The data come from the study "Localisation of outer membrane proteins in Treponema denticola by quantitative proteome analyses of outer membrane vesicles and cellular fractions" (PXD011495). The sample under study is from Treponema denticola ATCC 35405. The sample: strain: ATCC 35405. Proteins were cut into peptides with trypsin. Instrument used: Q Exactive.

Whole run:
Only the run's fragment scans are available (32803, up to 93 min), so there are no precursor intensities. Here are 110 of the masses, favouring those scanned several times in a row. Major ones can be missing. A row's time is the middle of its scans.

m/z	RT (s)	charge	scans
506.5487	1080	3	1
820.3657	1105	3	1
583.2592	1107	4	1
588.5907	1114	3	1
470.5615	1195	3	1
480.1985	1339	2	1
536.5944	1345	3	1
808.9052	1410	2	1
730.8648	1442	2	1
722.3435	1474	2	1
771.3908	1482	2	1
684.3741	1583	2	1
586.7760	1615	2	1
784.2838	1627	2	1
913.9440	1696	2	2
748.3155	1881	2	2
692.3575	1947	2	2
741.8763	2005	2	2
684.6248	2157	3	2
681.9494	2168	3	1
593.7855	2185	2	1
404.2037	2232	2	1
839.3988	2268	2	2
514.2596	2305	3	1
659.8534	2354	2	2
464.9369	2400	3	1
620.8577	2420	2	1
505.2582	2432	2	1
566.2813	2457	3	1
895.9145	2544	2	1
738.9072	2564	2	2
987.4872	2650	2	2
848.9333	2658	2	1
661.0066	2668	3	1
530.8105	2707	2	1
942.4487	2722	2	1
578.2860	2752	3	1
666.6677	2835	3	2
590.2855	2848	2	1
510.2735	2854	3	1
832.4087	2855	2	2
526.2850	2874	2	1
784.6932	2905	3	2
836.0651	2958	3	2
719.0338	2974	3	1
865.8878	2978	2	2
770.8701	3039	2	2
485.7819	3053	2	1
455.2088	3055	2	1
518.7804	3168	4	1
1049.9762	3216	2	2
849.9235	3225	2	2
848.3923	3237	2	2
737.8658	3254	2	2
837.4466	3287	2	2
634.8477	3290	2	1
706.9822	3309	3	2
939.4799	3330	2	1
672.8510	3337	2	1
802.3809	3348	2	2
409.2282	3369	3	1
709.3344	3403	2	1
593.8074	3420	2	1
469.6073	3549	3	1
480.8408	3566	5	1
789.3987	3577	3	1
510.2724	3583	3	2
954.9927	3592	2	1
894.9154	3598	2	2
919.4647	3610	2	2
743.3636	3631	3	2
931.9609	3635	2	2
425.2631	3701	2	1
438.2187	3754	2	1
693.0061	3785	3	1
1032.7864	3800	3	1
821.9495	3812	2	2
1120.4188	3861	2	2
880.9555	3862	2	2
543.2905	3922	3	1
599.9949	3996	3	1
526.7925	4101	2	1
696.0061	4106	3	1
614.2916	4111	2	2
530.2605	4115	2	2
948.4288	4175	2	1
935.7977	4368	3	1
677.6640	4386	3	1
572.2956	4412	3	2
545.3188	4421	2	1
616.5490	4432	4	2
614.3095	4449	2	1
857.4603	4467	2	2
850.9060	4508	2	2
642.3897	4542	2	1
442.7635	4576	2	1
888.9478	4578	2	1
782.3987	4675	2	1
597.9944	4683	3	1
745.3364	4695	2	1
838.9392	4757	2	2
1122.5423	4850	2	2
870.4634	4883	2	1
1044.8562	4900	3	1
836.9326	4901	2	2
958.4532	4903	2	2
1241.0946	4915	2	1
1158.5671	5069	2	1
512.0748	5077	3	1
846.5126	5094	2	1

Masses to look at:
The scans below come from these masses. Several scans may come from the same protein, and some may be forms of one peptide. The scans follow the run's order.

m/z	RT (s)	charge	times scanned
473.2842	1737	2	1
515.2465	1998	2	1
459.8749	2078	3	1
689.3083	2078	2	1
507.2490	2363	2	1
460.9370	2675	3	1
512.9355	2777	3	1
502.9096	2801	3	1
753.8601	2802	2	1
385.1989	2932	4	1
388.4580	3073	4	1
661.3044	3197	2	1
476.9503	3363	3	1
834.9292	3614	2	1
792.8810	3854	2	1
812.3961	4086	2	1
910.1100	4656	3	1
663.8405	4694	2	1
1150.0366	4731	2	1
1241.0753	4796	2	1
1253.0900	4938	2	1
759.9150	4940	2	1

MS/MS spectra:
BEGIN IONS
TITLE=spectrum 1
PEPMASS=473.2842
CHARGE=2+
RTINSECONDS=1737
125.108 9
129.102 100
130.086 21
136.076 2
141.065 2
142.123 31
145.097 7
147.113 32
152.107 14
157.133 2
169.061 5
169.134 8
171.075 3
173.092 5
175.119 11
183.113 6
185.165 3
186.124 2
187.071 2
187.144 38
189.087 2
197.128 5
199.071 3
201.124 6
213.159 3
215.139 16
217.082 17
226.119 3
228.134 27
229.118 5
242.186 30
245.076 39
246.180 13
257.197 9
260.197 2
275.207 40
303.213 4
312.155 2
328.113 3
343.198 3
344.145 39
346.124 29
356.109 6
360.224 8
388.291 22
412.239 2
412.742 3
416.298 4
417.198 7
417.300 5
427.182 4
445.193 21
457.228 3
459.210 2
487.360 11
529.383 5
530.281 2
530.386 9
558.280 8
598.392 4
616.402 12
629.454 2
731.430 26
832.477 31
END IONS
Proposed peptide: LTDEVLKK
How sure: confident
Protein: Peptidase S9 prolyl oligopeptidase catalytic domain-containing protein (TDE_0100, Q73RI8)
Fragment annotation:
- 129.102: y1-H2O
- 130.086: y1-NH3
- 147.113: y1
- 187.144: a2
- 197.128: b2-H2O
- 215.139: b2
- 257.197: y2-H2O
- 275.207: y2
- 312.155: b3-H2O
- 328.113: TDE-H2O internal
- 344.145: DEV internal
- 346.124: TDE internal
- 388.291: y3
- 445.193: TDEV internal
- 457.228: DEVL internal
- 459.210: b4
- 487.360: y4
- 530.281: a5
- 558.280: b5
- 598.392: y5-H2O
- 616.402: y5
- 731.430: y6
- 832.477: y7

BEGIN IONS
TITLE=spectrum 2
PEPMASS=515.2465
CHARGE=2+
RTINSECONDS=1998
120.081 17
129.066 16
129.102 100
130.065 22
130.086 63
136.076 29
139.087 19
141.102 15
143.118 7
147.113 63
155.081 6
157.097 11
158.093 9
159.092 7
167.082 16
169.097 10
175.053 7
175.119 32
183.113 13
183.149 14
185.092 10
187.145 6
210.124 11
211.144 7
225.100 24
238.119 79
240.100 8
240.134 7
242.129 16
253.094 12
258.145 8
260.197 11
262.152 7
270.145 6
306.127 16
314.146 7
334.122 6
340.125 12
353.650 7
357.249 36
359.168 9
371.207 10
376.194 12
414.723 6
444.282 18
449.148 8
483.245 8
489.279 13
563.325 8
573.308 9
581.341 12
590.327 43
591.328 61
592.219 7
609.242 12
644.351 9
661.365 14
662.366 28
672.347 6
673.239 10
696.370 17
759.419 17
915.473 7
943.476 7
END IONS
Proposed peptide: M[+15.9949]WDHSPLK
How sure: confident
Protein: Peptidase S9 prolyl oligopeptidase catalytic domain-containing protein (TDE_0100, Q73RI8)
Fragment annotation:
- 129.102: y1-H2O
- 130.086: y1-NH3
- 147.113: y1
- 159.092: imm W
- 260.197: y2
- 306.127: a2
- 334.122: b2
- 340.125: DHS internal
- 357.249: y3
- 444.282: y4
- 449.148: b3
- 483.245: precursor-CH4SO²⁺
- 563.325: y5-H2O
- 581.341: y5
- 609.242: b5-CH4SO
- 673.239: b5
- 696.370: y6

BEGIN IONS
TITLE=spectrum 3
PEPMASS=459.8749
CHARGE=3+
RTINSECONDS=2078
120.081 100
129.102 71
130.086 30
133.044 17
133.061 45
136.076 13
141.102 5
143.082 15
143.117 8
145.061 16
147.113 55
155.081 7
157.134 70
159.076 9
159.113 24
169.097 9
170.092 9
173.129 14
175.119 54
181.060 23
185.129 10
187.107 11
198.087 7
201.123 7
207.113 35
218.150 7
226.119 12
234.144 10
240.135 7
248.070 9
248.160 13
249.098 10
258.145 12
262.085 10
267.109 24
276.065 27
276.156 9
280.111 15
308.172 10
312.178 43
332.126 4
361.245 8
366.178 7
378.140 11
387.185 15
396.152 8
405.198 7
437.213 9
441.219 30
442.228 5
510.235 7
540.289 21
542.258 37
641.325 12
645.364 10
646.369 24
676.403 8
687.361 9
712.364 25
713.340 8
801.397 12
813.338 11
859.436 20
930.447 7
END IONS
Proposed peptide: GSVDC[+57.0215]FAVHEEK
How sure: confident
Protein: Peptidase S9 prolyl oligopeptidase catalytic domain-containing protein (TDE_0100, Q73RI8)
Fragment annotation:
- 120.081: imm F
- 129.102: y1-H2O
- 130.086: y1-NH3
- 133.044: imm C(cam)
- 145.061: b2
- 147.113: y1
- 226.119: b3-H2O
- 258.145: y2-H2O
- 276.156: y2
- 308.172: AVH internal
- 366.178: VHE internal
- 378.140: HEE-H2O internal
- 387.185: y3-H2O
- 396.152: HEE internal
- 405.198: y3
- 437.213: AVHE internal
- 510.235: y8²⁺
- 542.258: y4
- 641.325: y5
- 712.364: y6
- 859.436: y7
Probably mixed in: AINM[+15.9949]ENFVEHR, charge 3, m/z 459.22; its peaks: y1 175.119, b2 185.129, y2 312.178, y3 441.219, y4 540.289, y5 687.361, y6 801.397, y7 930.447

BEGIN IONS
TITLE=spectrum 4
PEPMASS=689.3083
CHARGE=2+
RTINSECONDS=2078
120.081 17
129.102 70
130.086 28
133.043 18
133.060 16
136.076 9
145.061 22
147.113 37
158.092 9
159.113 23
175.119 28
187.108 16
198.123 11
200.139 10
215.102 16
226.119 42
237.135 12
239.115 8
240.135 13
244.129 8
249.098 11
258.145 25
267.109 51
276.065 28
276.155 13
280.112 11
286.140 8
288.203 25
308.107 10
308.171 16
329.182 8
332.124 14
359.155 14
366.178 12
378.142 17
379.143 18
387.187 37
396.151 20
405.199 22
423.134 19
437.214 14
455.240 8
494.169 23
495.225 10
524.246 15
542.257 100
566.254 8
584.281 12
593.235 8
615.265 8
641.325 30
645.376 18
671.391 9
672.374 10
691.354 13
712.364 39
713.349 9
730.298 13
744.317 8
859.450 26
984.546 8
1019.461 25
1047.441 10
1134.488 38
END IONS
The same neutral mass as scan 3, at another charge and at about the same time. Shared peaks include that scan's b2, y1, y2, y3, y4, y5 and y6.
Proposed peptide: GSVDC[+57.0215]FAVHEEK
How sure: confident
Protein: Peptidase S9 prolyl oligopeptidase catalytic domain-containing protein (TDE_0100, Q73RI8)
Fragment annotation:
- 120.081: imm F
- 129.102: y1-H2O
- 130.086: y1-NH3
- 133.043: imm C(cam)
- 145.061: b2
- 147.113: y1
- 159.113: SV-CO internal
- 187.108: SV internal
- 215.102: VD internal
- 226.119: b3-H2O
- 237.135: VH internal
- 239.115: HE-CO internal
- 244.129: b3
- 249.098: HE-H2O internal
- 258.145: y2-H2O
- 267.109: HE internal
- 276.065: DC[+57.0215] internal
- 276.155: y2
- 280.112: C[+57.0215]F-CO internal
- 308.107: C[+57.0215]F internal
- 308.171: AVH internal
- 359.155: b4
- 366.178: VHE internal
- 378.142: HEE-H2O internal
- 379.143: C[+57.0215]FA internal
- 387.187: y3-H2O
- 396.151: HEE internal
- 405.199: y3
- 423.134: DC[+57.0215]F internal
- 437.214: AVHE internal
- 455.240: FAVH internal
- 494.169: DC[+57.0215]FA internal
- 524.246: y4-H2O
- 542.257: y4
- 641.325: y5
- 712.364: y6
- 1019.461: y8
- 1134.488: y9

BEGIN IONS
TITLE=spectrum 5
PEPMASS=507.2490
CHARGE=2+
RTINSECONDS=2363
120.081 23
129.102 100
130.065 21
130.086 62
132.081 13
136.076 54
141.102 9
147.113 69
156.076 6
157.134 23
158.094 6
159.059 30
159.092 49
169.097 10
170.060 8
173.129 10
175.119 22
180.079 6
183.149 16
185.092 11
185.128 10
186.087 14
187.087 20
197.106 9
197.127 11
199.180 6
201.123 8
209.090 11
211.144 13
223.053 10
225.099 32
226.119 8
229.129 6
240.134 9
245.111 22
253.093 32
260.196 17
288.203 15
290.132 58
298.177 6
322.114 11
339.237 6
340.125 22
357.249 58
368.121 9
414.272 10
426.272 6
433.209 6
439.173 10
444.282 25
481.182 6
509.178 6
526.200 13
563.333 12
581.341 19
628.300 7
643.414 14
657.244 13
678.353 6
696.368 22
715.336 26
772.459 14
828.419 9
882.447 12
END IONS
Relative to scan 2, this peptide measures about 15.99 Da lighter. Shared peaks include scan 2's y1, y2, y3, y4, y5 and y6. Shifted by that mass: scan 2's b5 to 657.244.
Proposed peptide: MWDHSPLK
How sure: confident
Protein: Peptidase S9 prolyl oligopeptidase catalytic domain-containing protein (TDE_0100, Q73RI8)
Fragment annotation:
- 129.102: y1-H2O
- 130.086: y1-NH3
- 147.113: y1
- 159.092: imm W
- 260.196: y2
- 290.132: a2
- 298.177: SPL internal
- 322.114: DHS-H2O internal
- 339.237: y3-H2O
- 340.125: DHS internal
- 357.249: y3
- 426.272: y4-H2O
- 439.173: WDH internal
- 444.282: y4
- 563.333: y5-H2O
- 581.341: y5
- 657.244: b5
- 678.353: y6-H2O
- 696.368: y6
- 882.447: y7

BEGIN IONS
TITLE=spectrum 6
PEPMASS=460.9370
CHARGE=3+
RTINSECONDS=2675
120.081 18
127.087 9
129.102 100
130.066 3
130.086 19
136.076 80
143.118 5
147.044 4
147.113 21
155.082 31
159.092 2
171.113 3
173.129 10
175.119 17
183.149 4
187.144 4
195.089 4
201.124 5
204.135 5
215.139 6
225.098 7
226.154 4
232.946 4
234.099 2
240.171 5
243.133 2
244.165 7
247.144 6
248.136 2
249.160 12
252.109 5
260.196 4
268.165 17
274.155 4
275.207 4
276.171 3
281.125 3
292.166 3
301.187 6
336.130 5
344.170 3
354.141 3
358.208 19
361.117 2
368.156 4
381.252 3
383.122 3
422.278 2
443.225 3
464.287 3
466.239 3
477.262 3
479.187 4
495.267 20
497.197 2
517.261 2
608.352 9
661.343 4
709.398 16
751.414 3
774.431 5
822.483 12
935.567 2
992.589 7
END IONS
Proposed peptide: KYPGILTIHGGPK
How sure: confident
Protein: Peptidase S9 prolyl oligopeptidase catalytic domain-containing protein (TDE_0100, Q73RI8)
Fragment annotation:
- 129.102: y1-H2O
- 130.086: y1-NH3
- 136.076: imm Y
- 147.113: y1
- 226.154: y2-H2O
- 244.165: y2
- 248.136: y5²⁺
- 252.109: HGG internal
- 268.165: PGI internal
- 274.155: b2-H2O
- 292.166: b2
- 301.187: y3
- 358.208: y4
- 381.252: PGIL internal
- 495.267: y5
- 608.352: y6
- 709.398: y7
- 822.483: y8
- 935.567: y9
- 992.589: y10

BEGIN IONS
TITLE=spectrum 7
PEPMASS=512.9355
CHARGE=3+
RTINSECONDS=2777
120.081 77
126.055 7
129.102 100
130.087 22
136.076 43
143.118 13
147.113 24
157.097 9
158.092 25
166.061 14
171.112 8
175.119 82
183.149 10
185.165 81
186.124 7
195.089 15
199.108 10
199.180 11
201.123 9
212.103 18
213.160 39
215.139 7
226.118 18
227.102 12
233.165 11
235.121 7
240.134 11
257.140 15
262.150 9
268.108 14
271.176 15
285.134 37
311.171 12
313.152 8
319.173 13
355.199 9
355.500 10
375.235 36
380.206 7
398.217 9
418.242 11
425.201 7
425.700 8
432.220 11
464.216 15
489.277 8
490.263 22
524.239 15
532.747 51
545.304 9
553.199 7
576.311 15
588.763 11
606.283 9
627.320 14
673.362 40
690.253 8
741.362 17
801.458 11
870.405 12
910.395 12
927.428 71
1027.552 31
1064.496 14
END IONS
Proposed peptide: LVLFHGENHDLSR
How sure: confident
Protein: Peptidase S9 prolyl oligopeptidase catalytic domain-containing protein (TDE_0100, Q73RI8)
Fragment annotation:
- 120.081: imm F
- 158.092: y1-NH3
- 175.119: y1
- 185.165: a2
- 195.089: HG internal
- 201.123: LS internal
- 213.160: b2
- 257.140: FH-CO internal
- 262.150: y2
- 285.134: FH internal
- 375.235: y3
- 398.217: LFH internal
- 464.216: y8²⁺
- 490.263: y4
- 524.239: y9-NH3²⁺
- 532.747: y9²⁺
- 606.283: y10²⁺
- 627.320: y5
- 741.362: y6
- 870.405: y7
- 910.395: y8-NH3
- 927.428: y8
- 1064.496: y9

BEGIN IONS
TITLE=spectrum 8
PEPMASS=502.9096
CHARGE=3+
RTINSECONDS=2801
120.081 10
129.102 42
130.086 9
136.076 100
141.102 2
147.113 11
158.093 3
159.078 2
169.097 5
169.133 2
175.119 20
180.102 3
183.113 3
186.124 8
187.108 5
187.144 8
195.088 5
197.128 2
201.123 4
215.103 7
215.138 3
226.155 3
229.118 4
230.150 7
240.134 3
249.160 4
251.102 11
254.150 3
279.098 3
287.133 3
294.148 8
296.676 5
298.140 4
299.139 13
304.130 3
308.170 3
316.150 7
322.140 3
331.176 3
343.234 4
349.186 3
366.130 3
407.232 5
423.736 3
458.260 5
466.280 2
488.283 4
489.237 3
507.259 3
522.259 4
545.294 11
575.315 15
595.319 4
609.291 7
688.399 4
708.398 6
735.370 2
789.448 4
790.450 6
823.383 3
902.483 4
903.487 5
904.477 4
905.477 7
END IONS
Proposed peptide: GKYGTIDYSDLM[+15.9949]K
How sure: confident
Protein: Peptidase S9 prolyl oligopeptidase catalytic domain-containing protein (TDE_0100, Q73RI8)
Fragment annotation:
- 129.102: y1-H2O
- 130.086: y1-NH3
- 136.076: imm Y
- 147.113: y1
- 169.097: b2-NH3
- 186.124: b2
- 230.150: y2-CH4SO
- 294.148: y2
- 304.130: YGT-H2O internal
- 322.140: YGT internal
- 331.176: b3-H2O
- 343.234: y3-CH4SO
- 349.186: b3
- 366.130: DYS internal
- 407.232: y3
- 458.260: y4-CH4SO
- 507.259: b5
- 522.259: y4
- 545.294: y5-CH4SO
- 609.291: y5
- 735.370: b7
- 823.383: y7-CH4SO
Probably mixed in: VDTLSAIER, charge 2, m/z 502.27; its peaks: y1 175.119, b2 215.103, b3 316.150, y4 488.283, y5 575.315, y6 688.399, y7 789.448, y8 904.477

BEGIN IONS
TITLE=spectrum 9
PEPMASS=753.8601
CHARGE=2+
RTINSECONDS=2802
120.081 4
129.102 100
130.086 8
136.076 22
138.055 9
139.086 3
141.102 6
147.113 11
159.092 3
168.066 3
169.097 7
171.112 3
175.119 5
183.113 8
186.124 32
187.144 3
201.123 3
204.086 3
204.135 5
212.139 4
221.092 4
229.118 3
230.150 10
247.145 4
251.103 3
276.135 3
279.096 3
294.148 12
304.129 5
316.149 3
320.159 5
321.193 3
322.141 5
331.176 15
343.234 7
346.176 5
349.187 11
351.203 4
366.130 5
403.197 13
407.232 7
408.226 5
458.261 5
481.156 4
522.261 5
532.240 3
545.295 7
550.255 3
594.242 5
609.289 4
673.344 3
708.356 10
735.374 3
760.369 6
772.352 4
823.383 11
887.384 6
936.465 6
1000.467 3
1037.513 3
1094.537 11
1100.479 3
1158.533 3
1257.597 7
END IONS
The same neutral mass as scan 8, in a different charge state and at about the same time. Recurring here: scan 8's b2, b3, b7, y1, y2, y3, y4 and y5.
Proposed peptide: GKYGTIDYSDLM[+15.9949]K
How sure: confident
Protein: Peptidase S9 prolyl oligopeptidase catalytic domain-containing protein (TDE_0100, Q73RI8)
Fragment annotation:
- 129.102: y1-H2O
- 130.086: y1-NH3
- 136.076: imm Y
- 147.113: y1
- 169.097: b2-NH3
- 186.124: b2
- 230.150: y2-CH4SO
- 276.135: y2-H2O
- 294.148: y2
- 304.129: YGT-H2O internal
- 316.149: SDL internal
- 321.193: a3
- 322.141: YGT internal
- 331.176: b3-H2O
- 343.234: y3-CH4SO
- 349.187: b3
- 366.130: DYS internal
- 407.232: y3
- 458.261: y4-CH4SO
- 481.156: DYSD internal
- 522.261: y4
- 545.295: y5-CH4SO
- 609.289: y5
- 708.356: y6-CH4SO
- 735.374: b7
- 772.352: y6
- 823.383: y7-CH4SO
- 887.384: y7
- 936.465: y8-CH4SO
- 1000.467: y8
- 1037.513: y9-CH4SO
- 1094.537: y10-CH4SO
- 1100.479: b10
- 1158.533: y10
- 1257.597: y11-CH4SO

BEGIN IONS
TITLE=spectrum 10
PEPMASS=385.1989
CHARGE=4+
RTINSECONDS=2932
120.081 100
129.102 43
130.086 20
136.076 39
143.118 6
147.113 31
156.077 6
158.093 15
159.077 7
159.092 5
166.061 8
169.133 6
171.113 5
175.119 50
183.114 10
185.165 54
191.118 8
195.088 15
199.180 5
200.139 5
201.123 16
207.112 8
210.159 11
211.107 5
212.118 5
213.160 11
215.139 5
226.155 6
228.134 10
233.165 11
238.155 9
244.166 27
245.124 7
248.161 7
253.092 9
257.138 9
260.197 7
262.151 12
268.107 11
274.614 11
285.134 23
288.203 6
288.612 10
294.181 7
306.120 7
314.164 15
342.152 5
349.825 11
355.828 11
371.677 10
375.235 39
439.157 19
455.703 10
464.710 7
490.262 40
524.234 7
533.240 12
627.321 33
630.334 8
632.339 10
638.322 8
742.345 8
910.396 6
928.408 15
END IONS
Against scan 7, the neutral mass is about 0.98 Da heavier. Recurring here: scan 7's b2, y1, y2, y3, y4 and y5. Moved by the same mass, divided by the ion's charge: scan 7's y6 to 742.345, y8 to 928.408, y8²⁺ to 464.710, y9²⁺ to 533.240.
Proposed peptide: LVLFHGEN[+0.9840]HDLSR
How sure: confident
Protein: Peptidase S9 prolyl oligopeptidase catalytic domain-containing protein (TDE_0100, Q73RI8)
Fragment annotation:
- 120.081: imm F
- 158.093: y1-NH3
- 175.119: y1
- 183.114: LS-H2O internal
- 185.165: a2
- 195.088: HG internal
- 201.123: LS internal
- 213.160: b2
- 245.124: y2-NH3
- 253.092: N[+0.9840]H internal
- 257.138: FH-CO internal
- 262.151: y2
- 285.134: FH internal
- 314.164: y5²⁺
- 355.828: y9³⁺
- 371.677: y6²⁺
- 375.235: y3
- 439.157: HGEN[+0.9840] internal
- 455.703: y8-H2O²⁺
- 464.710: y8²⁺
- 490.262: y4
- 524.234: y9-H2O²⁺
- 533.240: y9²⁺
- 627.321: y5
- 742.345: y6
- 910.396: y8-H2O
- 928.408: y8

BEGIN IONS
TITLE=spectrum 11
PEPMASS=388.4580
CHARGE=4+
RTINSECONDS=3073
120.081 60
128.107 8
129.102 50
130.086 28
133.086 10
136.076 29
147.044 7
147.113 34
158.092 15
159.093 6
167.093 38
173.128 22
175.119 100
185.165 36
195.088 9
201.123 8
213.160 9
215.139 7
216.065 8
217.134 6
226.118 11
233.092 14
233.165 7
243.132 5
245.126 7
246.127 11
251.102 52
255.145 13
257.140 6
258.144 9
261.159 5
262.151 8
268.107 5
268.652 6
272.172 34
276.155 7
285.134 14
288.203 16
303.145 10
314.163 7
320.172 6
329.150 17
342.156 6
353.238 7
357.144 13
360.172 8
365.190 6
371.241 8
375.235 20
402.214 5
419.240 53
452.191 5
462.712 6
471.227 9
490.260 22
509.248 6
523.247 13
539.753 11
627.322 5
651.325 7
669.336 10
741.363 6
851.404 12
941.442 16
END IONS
Relative to scan 7, the neutral mass is about 14.02 Da heavier. Shared peaks include that scan's b2, y1, y2, y3, y4, y5 and y6. Moved by the same mass, divided by the ion's charge: that scan's y8 to 941.442, y8²⁺ to 471.227, y9²⁺ to 539.753.
Proposed peptide: LVLFHGE[+14.0157]NHDLSR
How sure: fairly confident
Protein: Peptidase S9 prolyl oligopeptidase catalytic domain-containing protein (TDE_0100, Q73RI8)
Fragment annotation:
- 120.081: imm F
- 158.092: y1-NH3
- 175.119: y1
- 185.165: a2
- 213.160: b2
- 245.126: y2-NH3
- 262.151: y2
- 314.163: y5²⁺
- 342.156: FHG internal
- 360.172: y9³⁺
- 375.235: y3
- 452.191: HGE[+14.0157]N internal
- 462.712: y8-NH3²⁺
- 471.227: y8²⁺
- 490.260: y4
- 539.753: y9²⁺
- 627.322: y5
- 741.363: y6
- 941.442: y8

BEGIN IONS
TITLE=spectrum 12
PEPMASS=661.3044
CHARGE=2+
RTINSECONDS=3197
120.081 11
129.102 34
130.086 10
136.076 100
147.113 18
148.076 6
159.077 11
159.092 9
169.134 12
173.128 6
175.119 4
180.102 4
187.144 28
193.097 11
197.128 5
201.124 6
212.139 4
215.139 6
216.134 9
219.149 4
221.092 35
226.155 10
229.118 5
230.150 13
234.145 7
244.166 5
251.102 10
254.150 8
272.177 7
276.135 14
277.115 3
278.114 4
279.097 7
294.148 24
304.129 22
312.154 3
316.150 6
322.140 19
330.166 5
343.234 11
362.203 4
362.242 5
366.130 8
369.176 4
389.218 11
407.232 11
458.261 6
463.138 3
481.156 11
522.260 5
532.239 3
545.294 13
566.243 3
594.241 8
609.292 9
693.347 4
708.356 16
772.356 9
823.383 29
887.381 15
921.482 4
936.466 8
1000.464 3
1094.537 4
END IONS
Compared with scan 9, the neutral mass is about 185.11 Da lighter. Recurring here: scan 9's y1, y2, y3, y4, y5, y6, y7 and y8.
Proposed peptide: YGTIDYSDLM[+15.9949]K
How sure: confident
Protein: Peptidase S9 prolyl oligopeptidase catalytic domain-containing protein (TDE_0100, Q73RI8)
Fragment annotation:
- 129.102: y1-H2O
- 130.086: y1-NH3
- 136.076: imm Y
- 147.113: y1
- 159.077: GT internal
- 187.144: TI-CO internal
- 193.097: a2
- 197.128: TI-H2O internal
- 201.124: ID-CO internal
- 215.139: TI internal
- 221.092: b2
- 229.118: ID internal
- 230.150: y2-CH4SO
- 251.102: YS internal
- 279.097: DY internal
- 294.148: y2
- 304.129: b3-H2O
- 312.154: TID-H2O internal
- 316.150: SDL internal
- 322.140: b3
- 330.166: TID internal
- 343.234: y3-CH4SO
- 366.130: DYS internal
- 407.232: y3
- 458.261: y4-CH4SO
- 481.156: DYSD internal
- 522.260: y4
- 532.239: b5-H2O
- 545.294: y5-CH4SO
- 609.292: y5
- 708.356: y6-CH4SO
- 772.356: y6
- 823.383: y7-CH4SO
- 887.381: y7
- 936.466: y8-CH4SO
- 1000.464: y8
- 1094.537: y10-CH4SO

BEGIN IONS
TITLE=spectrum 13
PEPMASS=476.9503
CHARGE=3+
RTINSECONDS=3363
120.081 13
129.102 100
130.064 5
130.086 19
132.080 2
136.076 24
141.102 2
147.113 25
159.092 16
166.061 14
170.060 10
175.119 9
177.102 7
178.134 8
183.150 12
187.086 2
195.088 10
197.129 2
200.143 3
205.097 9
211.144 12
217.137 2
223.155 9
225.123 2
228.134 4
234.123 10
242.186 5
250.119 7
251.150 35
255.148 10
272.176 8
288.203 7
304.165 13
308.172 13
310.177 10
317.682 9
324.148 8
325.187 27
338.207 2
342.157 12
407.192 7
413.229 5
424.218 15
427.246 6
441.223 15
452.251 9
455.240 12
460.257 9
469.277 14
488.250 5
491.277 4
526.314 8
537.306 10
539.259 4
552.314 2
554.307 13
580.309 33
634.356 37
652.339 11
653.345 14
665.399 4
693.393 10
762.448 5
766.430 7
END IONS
Proposed peptide: LHGFVLKPLNYK
How sure: confident
Protein: Peptidase S9 prolyl oligopeptidase catalytic domain-containing protein (TDE_0100, Q73RI8)
Fragment annotation:
- 120.081: imm F
- 129.102: y1-H2O
- 130.086: y1-NH3
- 136.076: imm Y
- 147.113: y1
- 223.155: a2
- 251.150: b2
- 304.165: GFV internal
- 308.172: b3
- 310.177: y2
- 317.682: y5²⁺
- 325.187: PLN internal
- 342.157: HGF internal
- 407.192: y3-NH3
- 424.218: y3
- 427.246: a4
- 441.223: HGFV internal
- 455.240: b4
- 488.250: PLNY internal
- 526.314: a5
- 537.306: y4
- 554.307: b5
- 634.356: y5
- 762.448: y6

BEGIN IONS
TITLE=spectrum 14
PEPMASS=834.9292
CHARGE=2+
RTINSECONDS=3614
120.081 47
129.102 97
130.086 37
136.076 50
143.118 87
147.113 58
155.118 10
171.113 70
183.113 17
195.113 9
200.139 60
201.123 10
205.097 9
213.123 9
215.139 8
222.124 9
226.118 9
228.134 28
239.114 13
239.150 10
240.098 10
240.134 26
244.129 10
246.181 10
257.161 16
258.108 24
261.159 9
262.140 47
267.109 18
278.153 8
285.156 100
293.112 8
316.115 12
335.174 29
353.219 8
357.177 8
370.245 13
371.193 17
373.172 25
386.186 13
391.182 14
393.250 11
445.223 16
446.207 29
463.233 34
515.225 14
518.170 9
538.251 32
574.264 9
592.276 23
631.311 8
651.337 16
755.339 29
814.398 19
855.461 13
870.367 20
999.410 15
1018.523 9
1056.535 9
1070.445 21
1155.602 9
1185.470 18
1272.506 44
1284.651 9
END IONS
Proposed peptide: KQELQEVYLFEDK
How sure: leaning
Close rivals: KQLEQEVYLFEDK (doubtful)
Protein: Peptidase S9 prolyl oligopeptidase catalytic domain-containing protein (TDE_0100, Q73RI8), if the peptide is right
Fragment annotation, assuming the first:
- 120.081: imm F
- 129.102: y1-H2O
- 130.086: y1-NH3
- 136.076: imm Y
- 147.113: y1
- 239.150: b2-H2O
- 240.134: b2-NH3
- 244.129: y2-H2O
- 257.161: b2
- 262.140: y2
- 357.177: QEV internal
- 371.193: QEL internal
- 373.172: y3-H2O
- 391.182: y3
- 538.251: y4
- 651.337: y5
- 814.398: y6
- 855.461: b7
- 1018.523: b8
Probably mixed in: GLNISDAEDYEQGMK, charge 2, m/z 835.37; its peaks: b2 171.113, y2 278.153, b3 285.156, y3 335.174, y4 463.233, y5 592.276, y6 755.339, y7 870.367, y8 999.410, y9 1070.445, y10 1185.470, y11 1272.506

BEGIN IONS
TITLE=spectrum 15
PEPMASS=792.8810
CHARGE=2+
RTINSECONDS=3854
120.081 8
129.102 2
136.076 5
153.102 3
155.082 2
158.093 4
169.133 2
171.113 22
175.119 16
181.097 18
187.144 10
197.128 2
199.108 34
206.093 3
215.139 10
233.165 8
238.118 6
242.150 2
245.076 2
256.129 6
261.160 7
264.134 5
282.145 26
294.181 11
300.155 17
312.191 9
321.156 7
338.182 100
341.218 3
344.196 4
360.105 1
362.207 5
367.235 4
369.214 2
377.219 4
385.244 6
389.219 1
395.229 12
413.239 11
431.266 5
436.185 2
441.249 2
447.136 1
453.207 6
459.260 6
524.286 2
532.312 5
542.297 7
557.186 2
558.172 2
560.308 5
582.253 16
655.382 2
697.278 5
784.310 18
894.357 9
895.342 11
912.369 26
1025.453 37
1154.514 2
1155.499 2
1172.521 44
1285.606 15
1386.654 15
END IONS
Proposed peptide: TPTLFIQSDEDYR
How sure: confident
Protein: Peptidase S9 prolyl oligopeptidase catalytic domain-containing protein (TDE_0100, Q73RI8)
Fragment annotation:
- 120.081: imm F
- 136.076: imm Y
- 158.093: y1-NH3
- 171.113: a2
- 175.119: y1
- 181.097: b2-H2O
- 187.144: TL-CO internal
- 197.128: TL-H2O internal
- 199.108: b2
- 215.139: TL internal
- 233.165: LF-CO internal
- 242.150: IQ internal
- 245.076: DE internal
- 261.160: LF internal
- 282.145: b3-H2O
- 294.181: PTL-H2O internal
- 300.155: b3
- 312.191: PTL internal
- 321.156: y2-NH3
- 338.182: y2
- 344.196: TLF-H2O internal
- 360.105: DED internal
- 362.207: TLF internal
- 385.244: a4
- 389.219: FIQ internal
- 395.229: b4-H2O
- 413.239: b4
- 436.185: y3-NH3
- 447.136: SDED internal
- 453.207: y3
- 459.260: PTLF internal
- 532.312: a5
- 542.297: b5-H2O
- 560.308: b5
- 582.253: y4
- 655.382: b6-H2O
- 697.278: y5
- 784.310: y6
- 894.357: y7-H2O
- 895.342: y7-NH3
- 912.369: y7
- 1025.453: y8
- 1154.514: y9-H2O
- 1155.499: y9-NH3
- 1172.521: y9
- 1285.606: y10
- 1386.654: y11

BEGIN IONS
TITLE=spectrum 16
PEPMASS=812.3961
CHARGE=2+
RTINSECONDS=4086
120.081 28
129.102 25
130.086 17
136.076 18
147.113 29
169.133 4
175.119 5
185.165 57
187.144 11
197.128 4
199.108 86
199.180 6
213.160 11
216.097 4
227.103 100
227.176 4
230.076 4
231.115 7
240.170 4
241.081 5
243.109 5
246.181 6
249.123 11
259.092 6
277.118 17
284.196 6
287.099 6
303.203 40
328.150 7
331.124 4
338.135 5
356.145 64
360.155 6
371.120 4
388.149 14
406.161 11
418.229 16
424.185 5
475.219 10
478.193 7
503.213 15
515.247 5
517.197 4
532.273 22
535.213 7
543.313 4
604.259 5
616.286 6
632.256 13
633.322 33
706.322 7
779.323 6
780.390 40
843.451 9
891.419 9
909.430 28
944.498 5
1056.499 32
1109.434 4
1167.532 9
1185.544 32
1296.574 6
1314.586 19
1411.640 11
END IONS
Proposed peptide: IVPEEFEFTNDGVK
How sure: confident
Protein: Peptidase S9 prolyl oligopeptidase catalytic domain-containing protein (TDE_0100, Q73RI8)
Fragment annotation:
- 120.081: imm F
- 129.102: y1-H2O
- 130.086: y1-NH3
- 147.113: y1
- 169.133: VP-CO internal
- 185.165: a2
- 197.128: VP internal
- 199.108: PE-CO internal
- 213.160: b2
- 216.097: TN internal
- 227.103: PE internal
- 230.076: ND internal
- 231.115: FT-H2O internal
- 241.081: EE-H2O internal
- 246.181: y2
- 249.123: FT internal
- 259.092: EE internal
- 277.118: EF internal
- 287.099: NDG internal
- 303.203: y3
- 331.124: TND internal
- 338.135: PEE-H2O internal
- 356.145: PEE internal
- 388.149: TNDG internal
- 406.161: EEF internal
- 418.229: y4
- 424.185: FEF internal
- 478.193: FTND internal
- 503.213: PEEF internal
- 515.247: y5-NH3
- 532.273: y5
- 632.256: PEEFE internal
- 633.322: y6
- 706.322: y12²⁺
- 779.323: PEEFEF internal
- 780.390: y7
- 891.419: y8-H2O
- 909.430: y8
- 1056.499: y9
- 1167.532: y10-H2O
- 1185.544: y10
- 1296.574: y11-H2O
- 1314.586: y11
- 1411.640: y12

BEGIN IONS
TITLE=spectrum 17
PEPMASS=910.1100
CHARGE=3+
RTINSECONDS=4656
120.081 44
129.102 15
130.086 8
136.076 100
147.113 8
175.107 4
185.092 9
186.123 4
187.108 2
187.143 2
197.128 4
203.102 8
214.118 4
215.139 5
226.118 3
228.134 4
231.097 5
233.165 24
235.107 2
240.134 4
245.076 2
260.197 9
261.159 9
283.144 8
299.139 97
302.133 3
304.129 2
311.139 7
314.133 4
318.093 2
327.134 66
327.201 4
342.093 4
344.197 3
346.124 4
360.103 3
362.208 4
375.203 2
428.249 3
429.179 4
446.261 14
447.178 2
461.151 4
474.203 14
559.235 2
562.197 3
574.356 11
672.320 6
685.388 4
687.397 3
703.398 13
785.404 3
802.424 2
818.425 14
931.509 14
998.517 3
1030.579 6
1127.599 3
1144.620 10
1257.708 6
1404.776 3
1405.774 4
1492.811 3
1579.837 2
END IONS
Proposed peptide: YYFITTEDDSSFLNVIDEKGELK at M+2
How sure: confident
Protein: Peptidase S9 prolyl oligopeptidase catalytic domain-containing protein (TDE_0100, Q73RI8)
Fragment annotation:
- 120.081: imm F
- 129.102: y1-H2O
- 130.086: y1-NH3
- 136.076: imm Y
- 147.113: y1
- 175.107: TT-CO internal
- 185.092: TT-H2O internal
- 186.123: KG internal
- 187.143: IT-CO internal
- 197.128: IT-H2O internal
- 203.102: TT internal
- 214.118: NV internal
- 215.139: IT internal
- 228.134: LN internal
- 231.097: TE internal
- 233.165: FI-CO internal
- 235.107: SF internal
- 245.076: ED internal
- 260.197: y2
- 261.159: FI internal
- 283.144: YF-CO internal
- 299.139: a2
- 311.139: YF internal
- 318.093: DDS internal
- 327.134: b2
- 327.201: LNV internal
- 342.093: EDD-H2O internal
- 344.197: FIT-H2O internal
- 346.124: TED internal
- 360.103: EDD internal
- 362.208: FIT internal
- 375.203: FLN internal
- 428.249: y4-H2O
- 446.261: y4
- 461.151: TEDD internal
- 474.203: b3
- 574.356: y5
- 685.388: y6-H2O
- 703.398: y6
- 818.425: y7
- 931.509: y8
- 1030.579: y9
- 1127.599: y10-NH3
- 1144.620: y10
- 1257.708: y11
- 1404.776: y12
- 1405.774: y12 M+1

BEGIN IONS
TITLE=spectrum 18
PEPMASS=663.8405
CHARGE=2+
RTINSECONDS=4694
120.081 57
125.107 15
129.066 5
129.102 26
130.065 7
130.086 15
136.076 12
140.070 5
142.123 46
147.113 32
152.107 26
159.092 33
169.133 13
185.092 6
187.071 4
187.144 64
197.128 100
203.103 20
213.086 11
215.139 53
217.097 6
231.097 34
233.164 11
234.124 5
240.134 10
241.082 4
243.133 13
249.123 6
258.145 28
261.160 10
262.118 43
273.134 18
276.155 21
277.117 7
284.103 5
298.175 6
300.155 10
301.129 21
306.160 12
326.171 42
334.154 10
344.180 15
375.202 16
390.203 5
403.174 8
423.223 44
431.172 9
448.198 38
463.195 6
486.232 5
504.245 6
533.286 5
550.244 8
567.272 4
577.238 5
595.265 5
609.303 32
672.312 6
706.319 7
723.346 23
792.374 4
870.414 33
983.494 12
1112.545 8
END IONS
Proposed peptide: LTEIFNWFEK
How sure: confident
Protein: Peptidase S9 prolyl oligopeptidase catalytic domain-containing protein (TDE_0100, Q73RI8)
Fragment annotation:
- 120.081: imm F
- 129.102: y1-H2O
- 130.086: y1-NH3
- 147.113: y1
- 159.092: imm W
- 187.144: a2
- 197.128: b2-H2O
- 203.103: TE-CO internal
- 213.086: TE-H2O internal
- 215.139: b2
- 231.097: TE internal
- 233.164: IF-CO internal
- 234.124: FN-CO internal
- 243.133: EI internal
- 249.123: FE-CO internal
- 258.145: y2-H2O
- 261.160: IF internal
- 262.118: FN internal
- 273.134: NW-CO internal
- 276.155: y2
- 277.117: FE internal
- 301.129: NW internal
- 306.160: WF-CO internal
- 326.171: b3-H2O
- 334.154: WF internal
- 344.180: b3
- 375.202: IFN internal
- 390.203: EIF internal
- 423.223: y3
- 448.198: FNW internal
- 463.195: WFE internal
- 504.245: EIFN internal
- 577.238: NWFE internal
- 595.265: FNWF internal
- 609.303: y4
- 706.319: y5-NH3
- 723.346: y5
- 870.414: y6
- 983.494: y7
- 1112.545: y8

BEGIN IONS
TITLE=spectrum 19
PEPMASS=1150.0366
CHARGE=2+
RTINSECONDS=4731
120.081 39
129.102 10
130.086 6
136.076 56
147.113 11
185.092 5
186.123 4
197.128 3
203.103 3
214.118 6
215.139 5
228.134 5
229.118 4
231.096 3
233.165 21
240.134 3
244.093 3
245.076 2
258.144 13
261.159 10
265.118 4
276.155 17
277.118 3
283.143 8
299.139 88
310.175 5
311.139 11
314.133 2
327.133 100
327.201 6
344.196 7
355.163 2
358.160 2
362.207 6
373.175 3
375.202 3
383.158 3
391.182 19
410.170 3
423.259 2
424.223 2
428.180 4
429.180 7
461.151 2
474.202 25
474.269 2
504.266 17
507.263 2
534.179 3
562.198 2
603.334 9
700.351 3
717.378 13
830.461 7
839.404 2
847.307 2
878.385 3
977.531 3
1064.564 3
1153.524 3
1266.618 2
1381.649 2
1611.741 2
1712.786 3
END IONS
Proposed peptide: YYFITTEDDSSFLNVIDEK
How sure: confident
Protein: Peptidase S9 prolyl oligopeptidase catalytic domain-containing protein (TDE_0100, Q73RI8)
Fragment annotation:
- 120.081: imm F
- 129.102: y1-H2O
- 130.086: y1-NH3
- 136.076: imm Y
- 147.113: y1
- 185.092: TT-H2O internal
- 186.123: NV-CO internal
- 197.128: IT-H2O internal
- 203.103: TT internal
- 214.118: NV internal
- 215.139: IT internal
- 228.134: LN internal
- 229.118: ID internal
- 231.096: TE internal
- 233.165: FI-CO internal
- 245.076: ED internal
- 258.144: y2-H2O
- 261.159: FI internal
- 276.155: y2
- 283.143: YF-CO internal
- 299.139: a2
- 311.139: YF internal
- 327.133: b2
- 327.201: LNV internal
- 344.196: FIT-H2O internal
- 358.160: IDE internal
- 362.207: FIT internal
- 373.175: y3-H2O
- 375.202: FLN internal
- 391.182: y3
- 424.223: YFI internal
- 461.151: TEDD internal
- 474.202: b3
- 474.269: FLNV internal
- 504.266: y4
- 603.334: y5
- 700.351: y6-NH3
- 717.378: y6
- 830.461: y7
- 977.531: y8
- 1064.564: y9
- 1266.618: y11
- 1381.649: y12
- 1611.741: y14
- 1712.786: y15

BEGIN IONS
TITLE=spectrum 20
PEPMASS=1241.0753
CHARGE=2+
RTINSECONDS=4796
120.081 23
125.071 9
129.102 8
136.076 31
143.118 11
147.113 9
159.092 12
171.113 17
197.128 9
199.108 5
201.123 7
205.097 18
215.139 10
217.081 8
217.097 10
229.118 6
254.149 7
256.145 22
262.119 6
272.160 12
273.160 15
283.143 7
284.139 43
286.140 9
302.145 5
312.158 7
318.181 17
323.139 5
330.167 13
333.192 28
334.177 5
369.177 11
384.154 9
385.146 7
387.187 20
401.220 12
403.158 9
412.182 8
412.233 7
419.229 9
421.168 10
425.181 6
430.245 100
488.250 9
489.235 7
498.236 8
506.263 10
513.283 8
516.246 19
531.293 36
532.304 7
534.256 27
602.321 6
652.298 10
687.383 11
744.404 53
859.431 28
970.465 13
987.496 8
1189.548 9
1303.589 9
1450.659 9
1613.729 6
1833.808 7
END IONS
Proposed peptide: FGITDIGYYFNSDQN[+0.9840]GGVTPWK at M+1
How sure: fairly confident
Protein: Peptidase S9 prolyl oligopeptidase catalytic domain-containing protein (TDE_0100, Q73RI8)
Fragment annotation:
- 120.081: imm F
- 129.102: y1-H2O
- 136.076: imm Y
- 143.118: GI-CO internal
- 147.113: y1
- 159.092: imm W
- 171.113: GI internal
- 197.128: IT-H2O internal
- 199.108: TP internal
- 201.123: VT internal
- 205.097: b2
- 215.139: IT internal
- 217.081: TD internal
- 229.118: DI internal
- 254.149: GIT-H2O internal
- 256.145: PW-CO internal
- 262.119: FN internal
- 272.160: GIT internal
- 284.139: PW internal
- 286.140: DIG internal
- 312.158: ITD-H2O internal
- 318.181: b3
- 330.167: ITD internal
- 333.192: y2
- 334.177: IGY internal
- 384.154: GYY internal
- 387.187: GITD internal
- 401.220: b4-H2O
- 412.233: y3-H2O
- 419.229: b4
- 425.181: YFN internal
- 430.245: y3
- 506.263: a5
- 513.283: y4-H2O
- 516.246: b5-H2O
- 531.293: y4
- 534.256: b5
- 652.298: y12²⁺
- 687.383: y6
- 744.404: y7
- 859.431: y8
- 970.465: y9-NH3
- 987.496: y9
- 1189.548: y11
- 1303.589: y12
- 1450.659: y13
- 1613.729: y14
- 1833.808: y16

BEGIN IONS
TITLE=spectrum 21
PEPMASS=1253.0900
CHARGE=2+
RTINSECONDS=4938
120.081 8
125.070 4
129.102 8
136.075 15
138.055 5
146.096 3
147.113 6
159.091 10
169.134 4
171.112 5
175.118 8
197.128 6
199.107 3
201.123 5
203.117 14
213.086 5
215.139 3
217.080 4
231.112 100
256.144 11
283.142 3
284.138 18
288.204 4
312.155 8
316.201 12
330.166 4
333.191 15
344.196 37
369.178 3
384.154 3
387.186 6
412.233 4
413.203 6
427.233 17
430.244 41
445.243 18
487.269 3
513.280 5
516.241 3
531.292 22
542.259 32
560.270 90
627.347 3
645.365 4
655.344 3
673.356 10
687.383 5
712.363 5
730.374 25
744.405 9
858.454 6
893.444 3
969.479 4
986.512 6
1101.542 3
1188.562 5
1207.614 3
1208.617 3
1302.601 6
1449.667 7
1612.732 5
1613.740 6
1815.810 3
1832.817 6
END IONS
Proposed peptide: [+26.0157]-FGITDIGYYFNSDQNGGVTPWK
How sure: fairly confident
Protein: Peptidase S9 prolyl oligopeptidase catalytic domain-containing protein (TDE_0100, Q73RI8)
Fragment annotation:
- 120.081: imm F
- 129.102: y1-H2O
- 136.075: imm Y
- 146.096: a1
- 147.113: y1
- 159.091: imm W
- 171.112: GI internal
- 197.128: IT-H2O internal
- 199.107: TP internal
- 201.123: VT internal
- 203.117: a2
- 215.139: IT internal
- 217.080: TD internal
- 231.112: b2
- 256.144: PW-CO internal
- 284.138: PW internal
- 312.155: ITD-H2O internal
- 316.201: a3
- 330.166: ITD internal
- 333.191: y2
- 344.196: b3
- 384.154: GYY internal
- 387.186: GITD internal
- 412.233: y3-H2O
- 427.233: b4-H2O
- 430.244: y3
- 445.243: b4
- 513.280: y4-H2O
- 531.292: y4
- 542.259: b5-H2O
- 560.270: b5
- 655.344: b6-H2O
- 673.356: b6
- 687.383: y6
- 712.363: b7-H2O
- 730.374: b7
- 744.405: y7
- 858.454: y8
- 893.444: b8
- 969.479: y9-NH3
- 986.512: y9
- 1101.542: y10
- 1188.562: y11
- 1302.601: y12
- 1449.667: y13
- 1612.732: y14
- 1613.740: y14 M+1
- 1815.810: y16-NH3
- 1832.817: y16

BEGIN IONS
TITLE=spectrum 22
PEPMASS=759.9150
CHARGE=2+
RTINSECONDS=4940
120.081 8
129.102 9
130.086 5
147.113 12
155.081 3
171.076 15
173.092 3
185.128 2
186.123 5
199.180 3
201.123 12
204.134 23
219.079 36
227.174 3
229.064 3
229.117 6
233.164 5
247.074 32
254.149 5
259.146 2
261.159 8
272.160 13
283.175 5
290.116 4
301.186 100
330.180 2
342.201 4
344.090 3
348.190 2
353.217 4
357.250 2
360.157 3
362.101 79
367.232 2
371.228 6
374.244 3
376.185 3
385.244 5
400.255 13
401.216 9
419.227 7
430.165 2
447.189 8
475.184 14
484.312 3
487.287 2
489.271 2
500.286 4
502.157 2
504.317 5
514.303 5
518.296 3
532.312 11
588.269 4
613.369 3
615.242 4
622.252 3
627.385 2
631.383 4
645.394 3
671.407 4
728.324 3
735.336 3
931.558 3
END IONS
Proposed peptide: unknown

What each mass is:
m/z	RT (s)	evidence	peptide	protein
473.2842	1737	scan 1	LTDEVLKK	Peptidase S9 prolyl oligopeptidase catalytic domain-containing protein (Q73RI8)
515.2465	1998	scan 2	M[+15.9949]WDHSPLK	Peptidase S9 prolyl oligopeptidase catalytic domain-containing protein (Q73RI8)
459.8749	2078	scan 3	GSVDC[+57.0215]FAVHEEK	Peptidase S9 prolyl oligopeptidase catalytic domain-containing protein (Q73RI8)
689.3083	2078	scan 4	GSVDC[+57.0215]FAVHEEK	Peptidase S9 prolyl oligopeptidase catalytic domain-containing protein (Q73RI8)
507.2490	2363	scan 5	MWDHSPLK	Peptidase S9 prolyl oligopeptidase catalytic domain-containing protein (Q73RI8)
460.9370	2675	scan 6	KYPGILTIHGGPK	Peptidase S9 prolyl oligopeptidase catalytic domain-containing protein (Q73RI8)
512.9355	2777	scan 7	LVLFHGENHDLSR	Peptidase S9 prolyl oligopeptidase catalytic domain-containing protein (Q73RI8)
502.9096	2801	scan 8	GKYGTIDYSDLM[+15.9949]K	Peptidase S9 prolyl oligopeptidase catalytic domain-containing protein (Q73RI8)
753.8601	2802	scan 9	GKYGTIDYSDLM[+15.9949]K	Peptidase S9 prolyl oligopeptidase catalytic domain-containing protein (Q73RI8)
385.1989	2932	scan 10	LVLFHGEN[+0.9840]HDLSR	Peptidase S9 prolyl oligopeptidase catalytic domain-containing protein (Q73RI8)
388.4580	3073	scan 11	LVLFHGE[+14.0157]NHDLSR	Peptidase S9 prolyl oligopeptidase catalytic domain-containing protein (Q73RI8)
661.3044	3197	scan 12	YGTIDYSDLM[+15.9949]K	Peptidase S9 prolyl oligopeptidase catalytic domain-containing protein (Q73RI8)
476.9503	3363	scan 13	LHGFVLKPLNYK	Peptidase S9 prolyl oligopeptidase catalytic domain-containing protein (Q73RI8)
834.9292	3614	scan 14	KQELQEVYLFEDK (uncertain)	Peptidase S9 prolyl oligopeptidase catalytic domain-containing protein (Q73RI8), if the peptide is right
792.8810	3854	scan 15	TPTLFIQSDEDYR	Peptidase S9 prolyl oligopeptidase catalytic domain-containing protein (Q73RI8)
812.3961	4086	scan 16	IVPEEFEFTNDGVK	Peptidase S9 prolyl oligopeptidase catalytic domain-containing protein (Q73RI8)
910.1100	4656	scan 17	YYFITTEDDSSFLNVIDEKGELK at M+2	Peptidase S9 prolyl oligopeptidase catalytic domain-containing protein (Q73RI8)
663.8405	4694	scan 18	LTEIFNWFEK	Peptidase S9 prolyl oligopeptidase catalytic domain-containing protein (Q73RI8)
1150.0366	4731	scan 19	YYFITTEDDSSFLNVIDEK	Peptidase S9 prolyl oligopeptidase catalytic domain-containing protein (Q73RI8)
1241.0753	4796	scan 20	FGITDIGYYFNSDQN[+0.9840]GGVTPWK at M+1	Peptidase S9 prolyl oligopeptidase catalytic domain-containing protein (Q73RI8)
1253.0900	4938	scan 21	[+26.0157]-FGITDIGYYFNSDQNGGVTPWK	Peptidase S9 prolyl oligopeptidase catalytic domain-containing protein (Q73RI8)
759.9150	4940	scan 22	unknown	-

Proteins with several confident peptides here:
- Scans 1, 2, 3, 4, 5, 6, 7, 8, 9, 10, 11, 12, 13, 15, 16, 17, 18, 19, 20 and 21: 14 peptides of Peptidase S9 prolyl oligopeptidase catalytic domain-containing protein (TDE_0100, Q73RI8). These scans cover residues 319-341, 348-359, 397-422, 426-438, 479-499, 546-567, 572-579, 586-598, 620-632 and 643-652 of its 656 residues. Scan 14 may belong here too.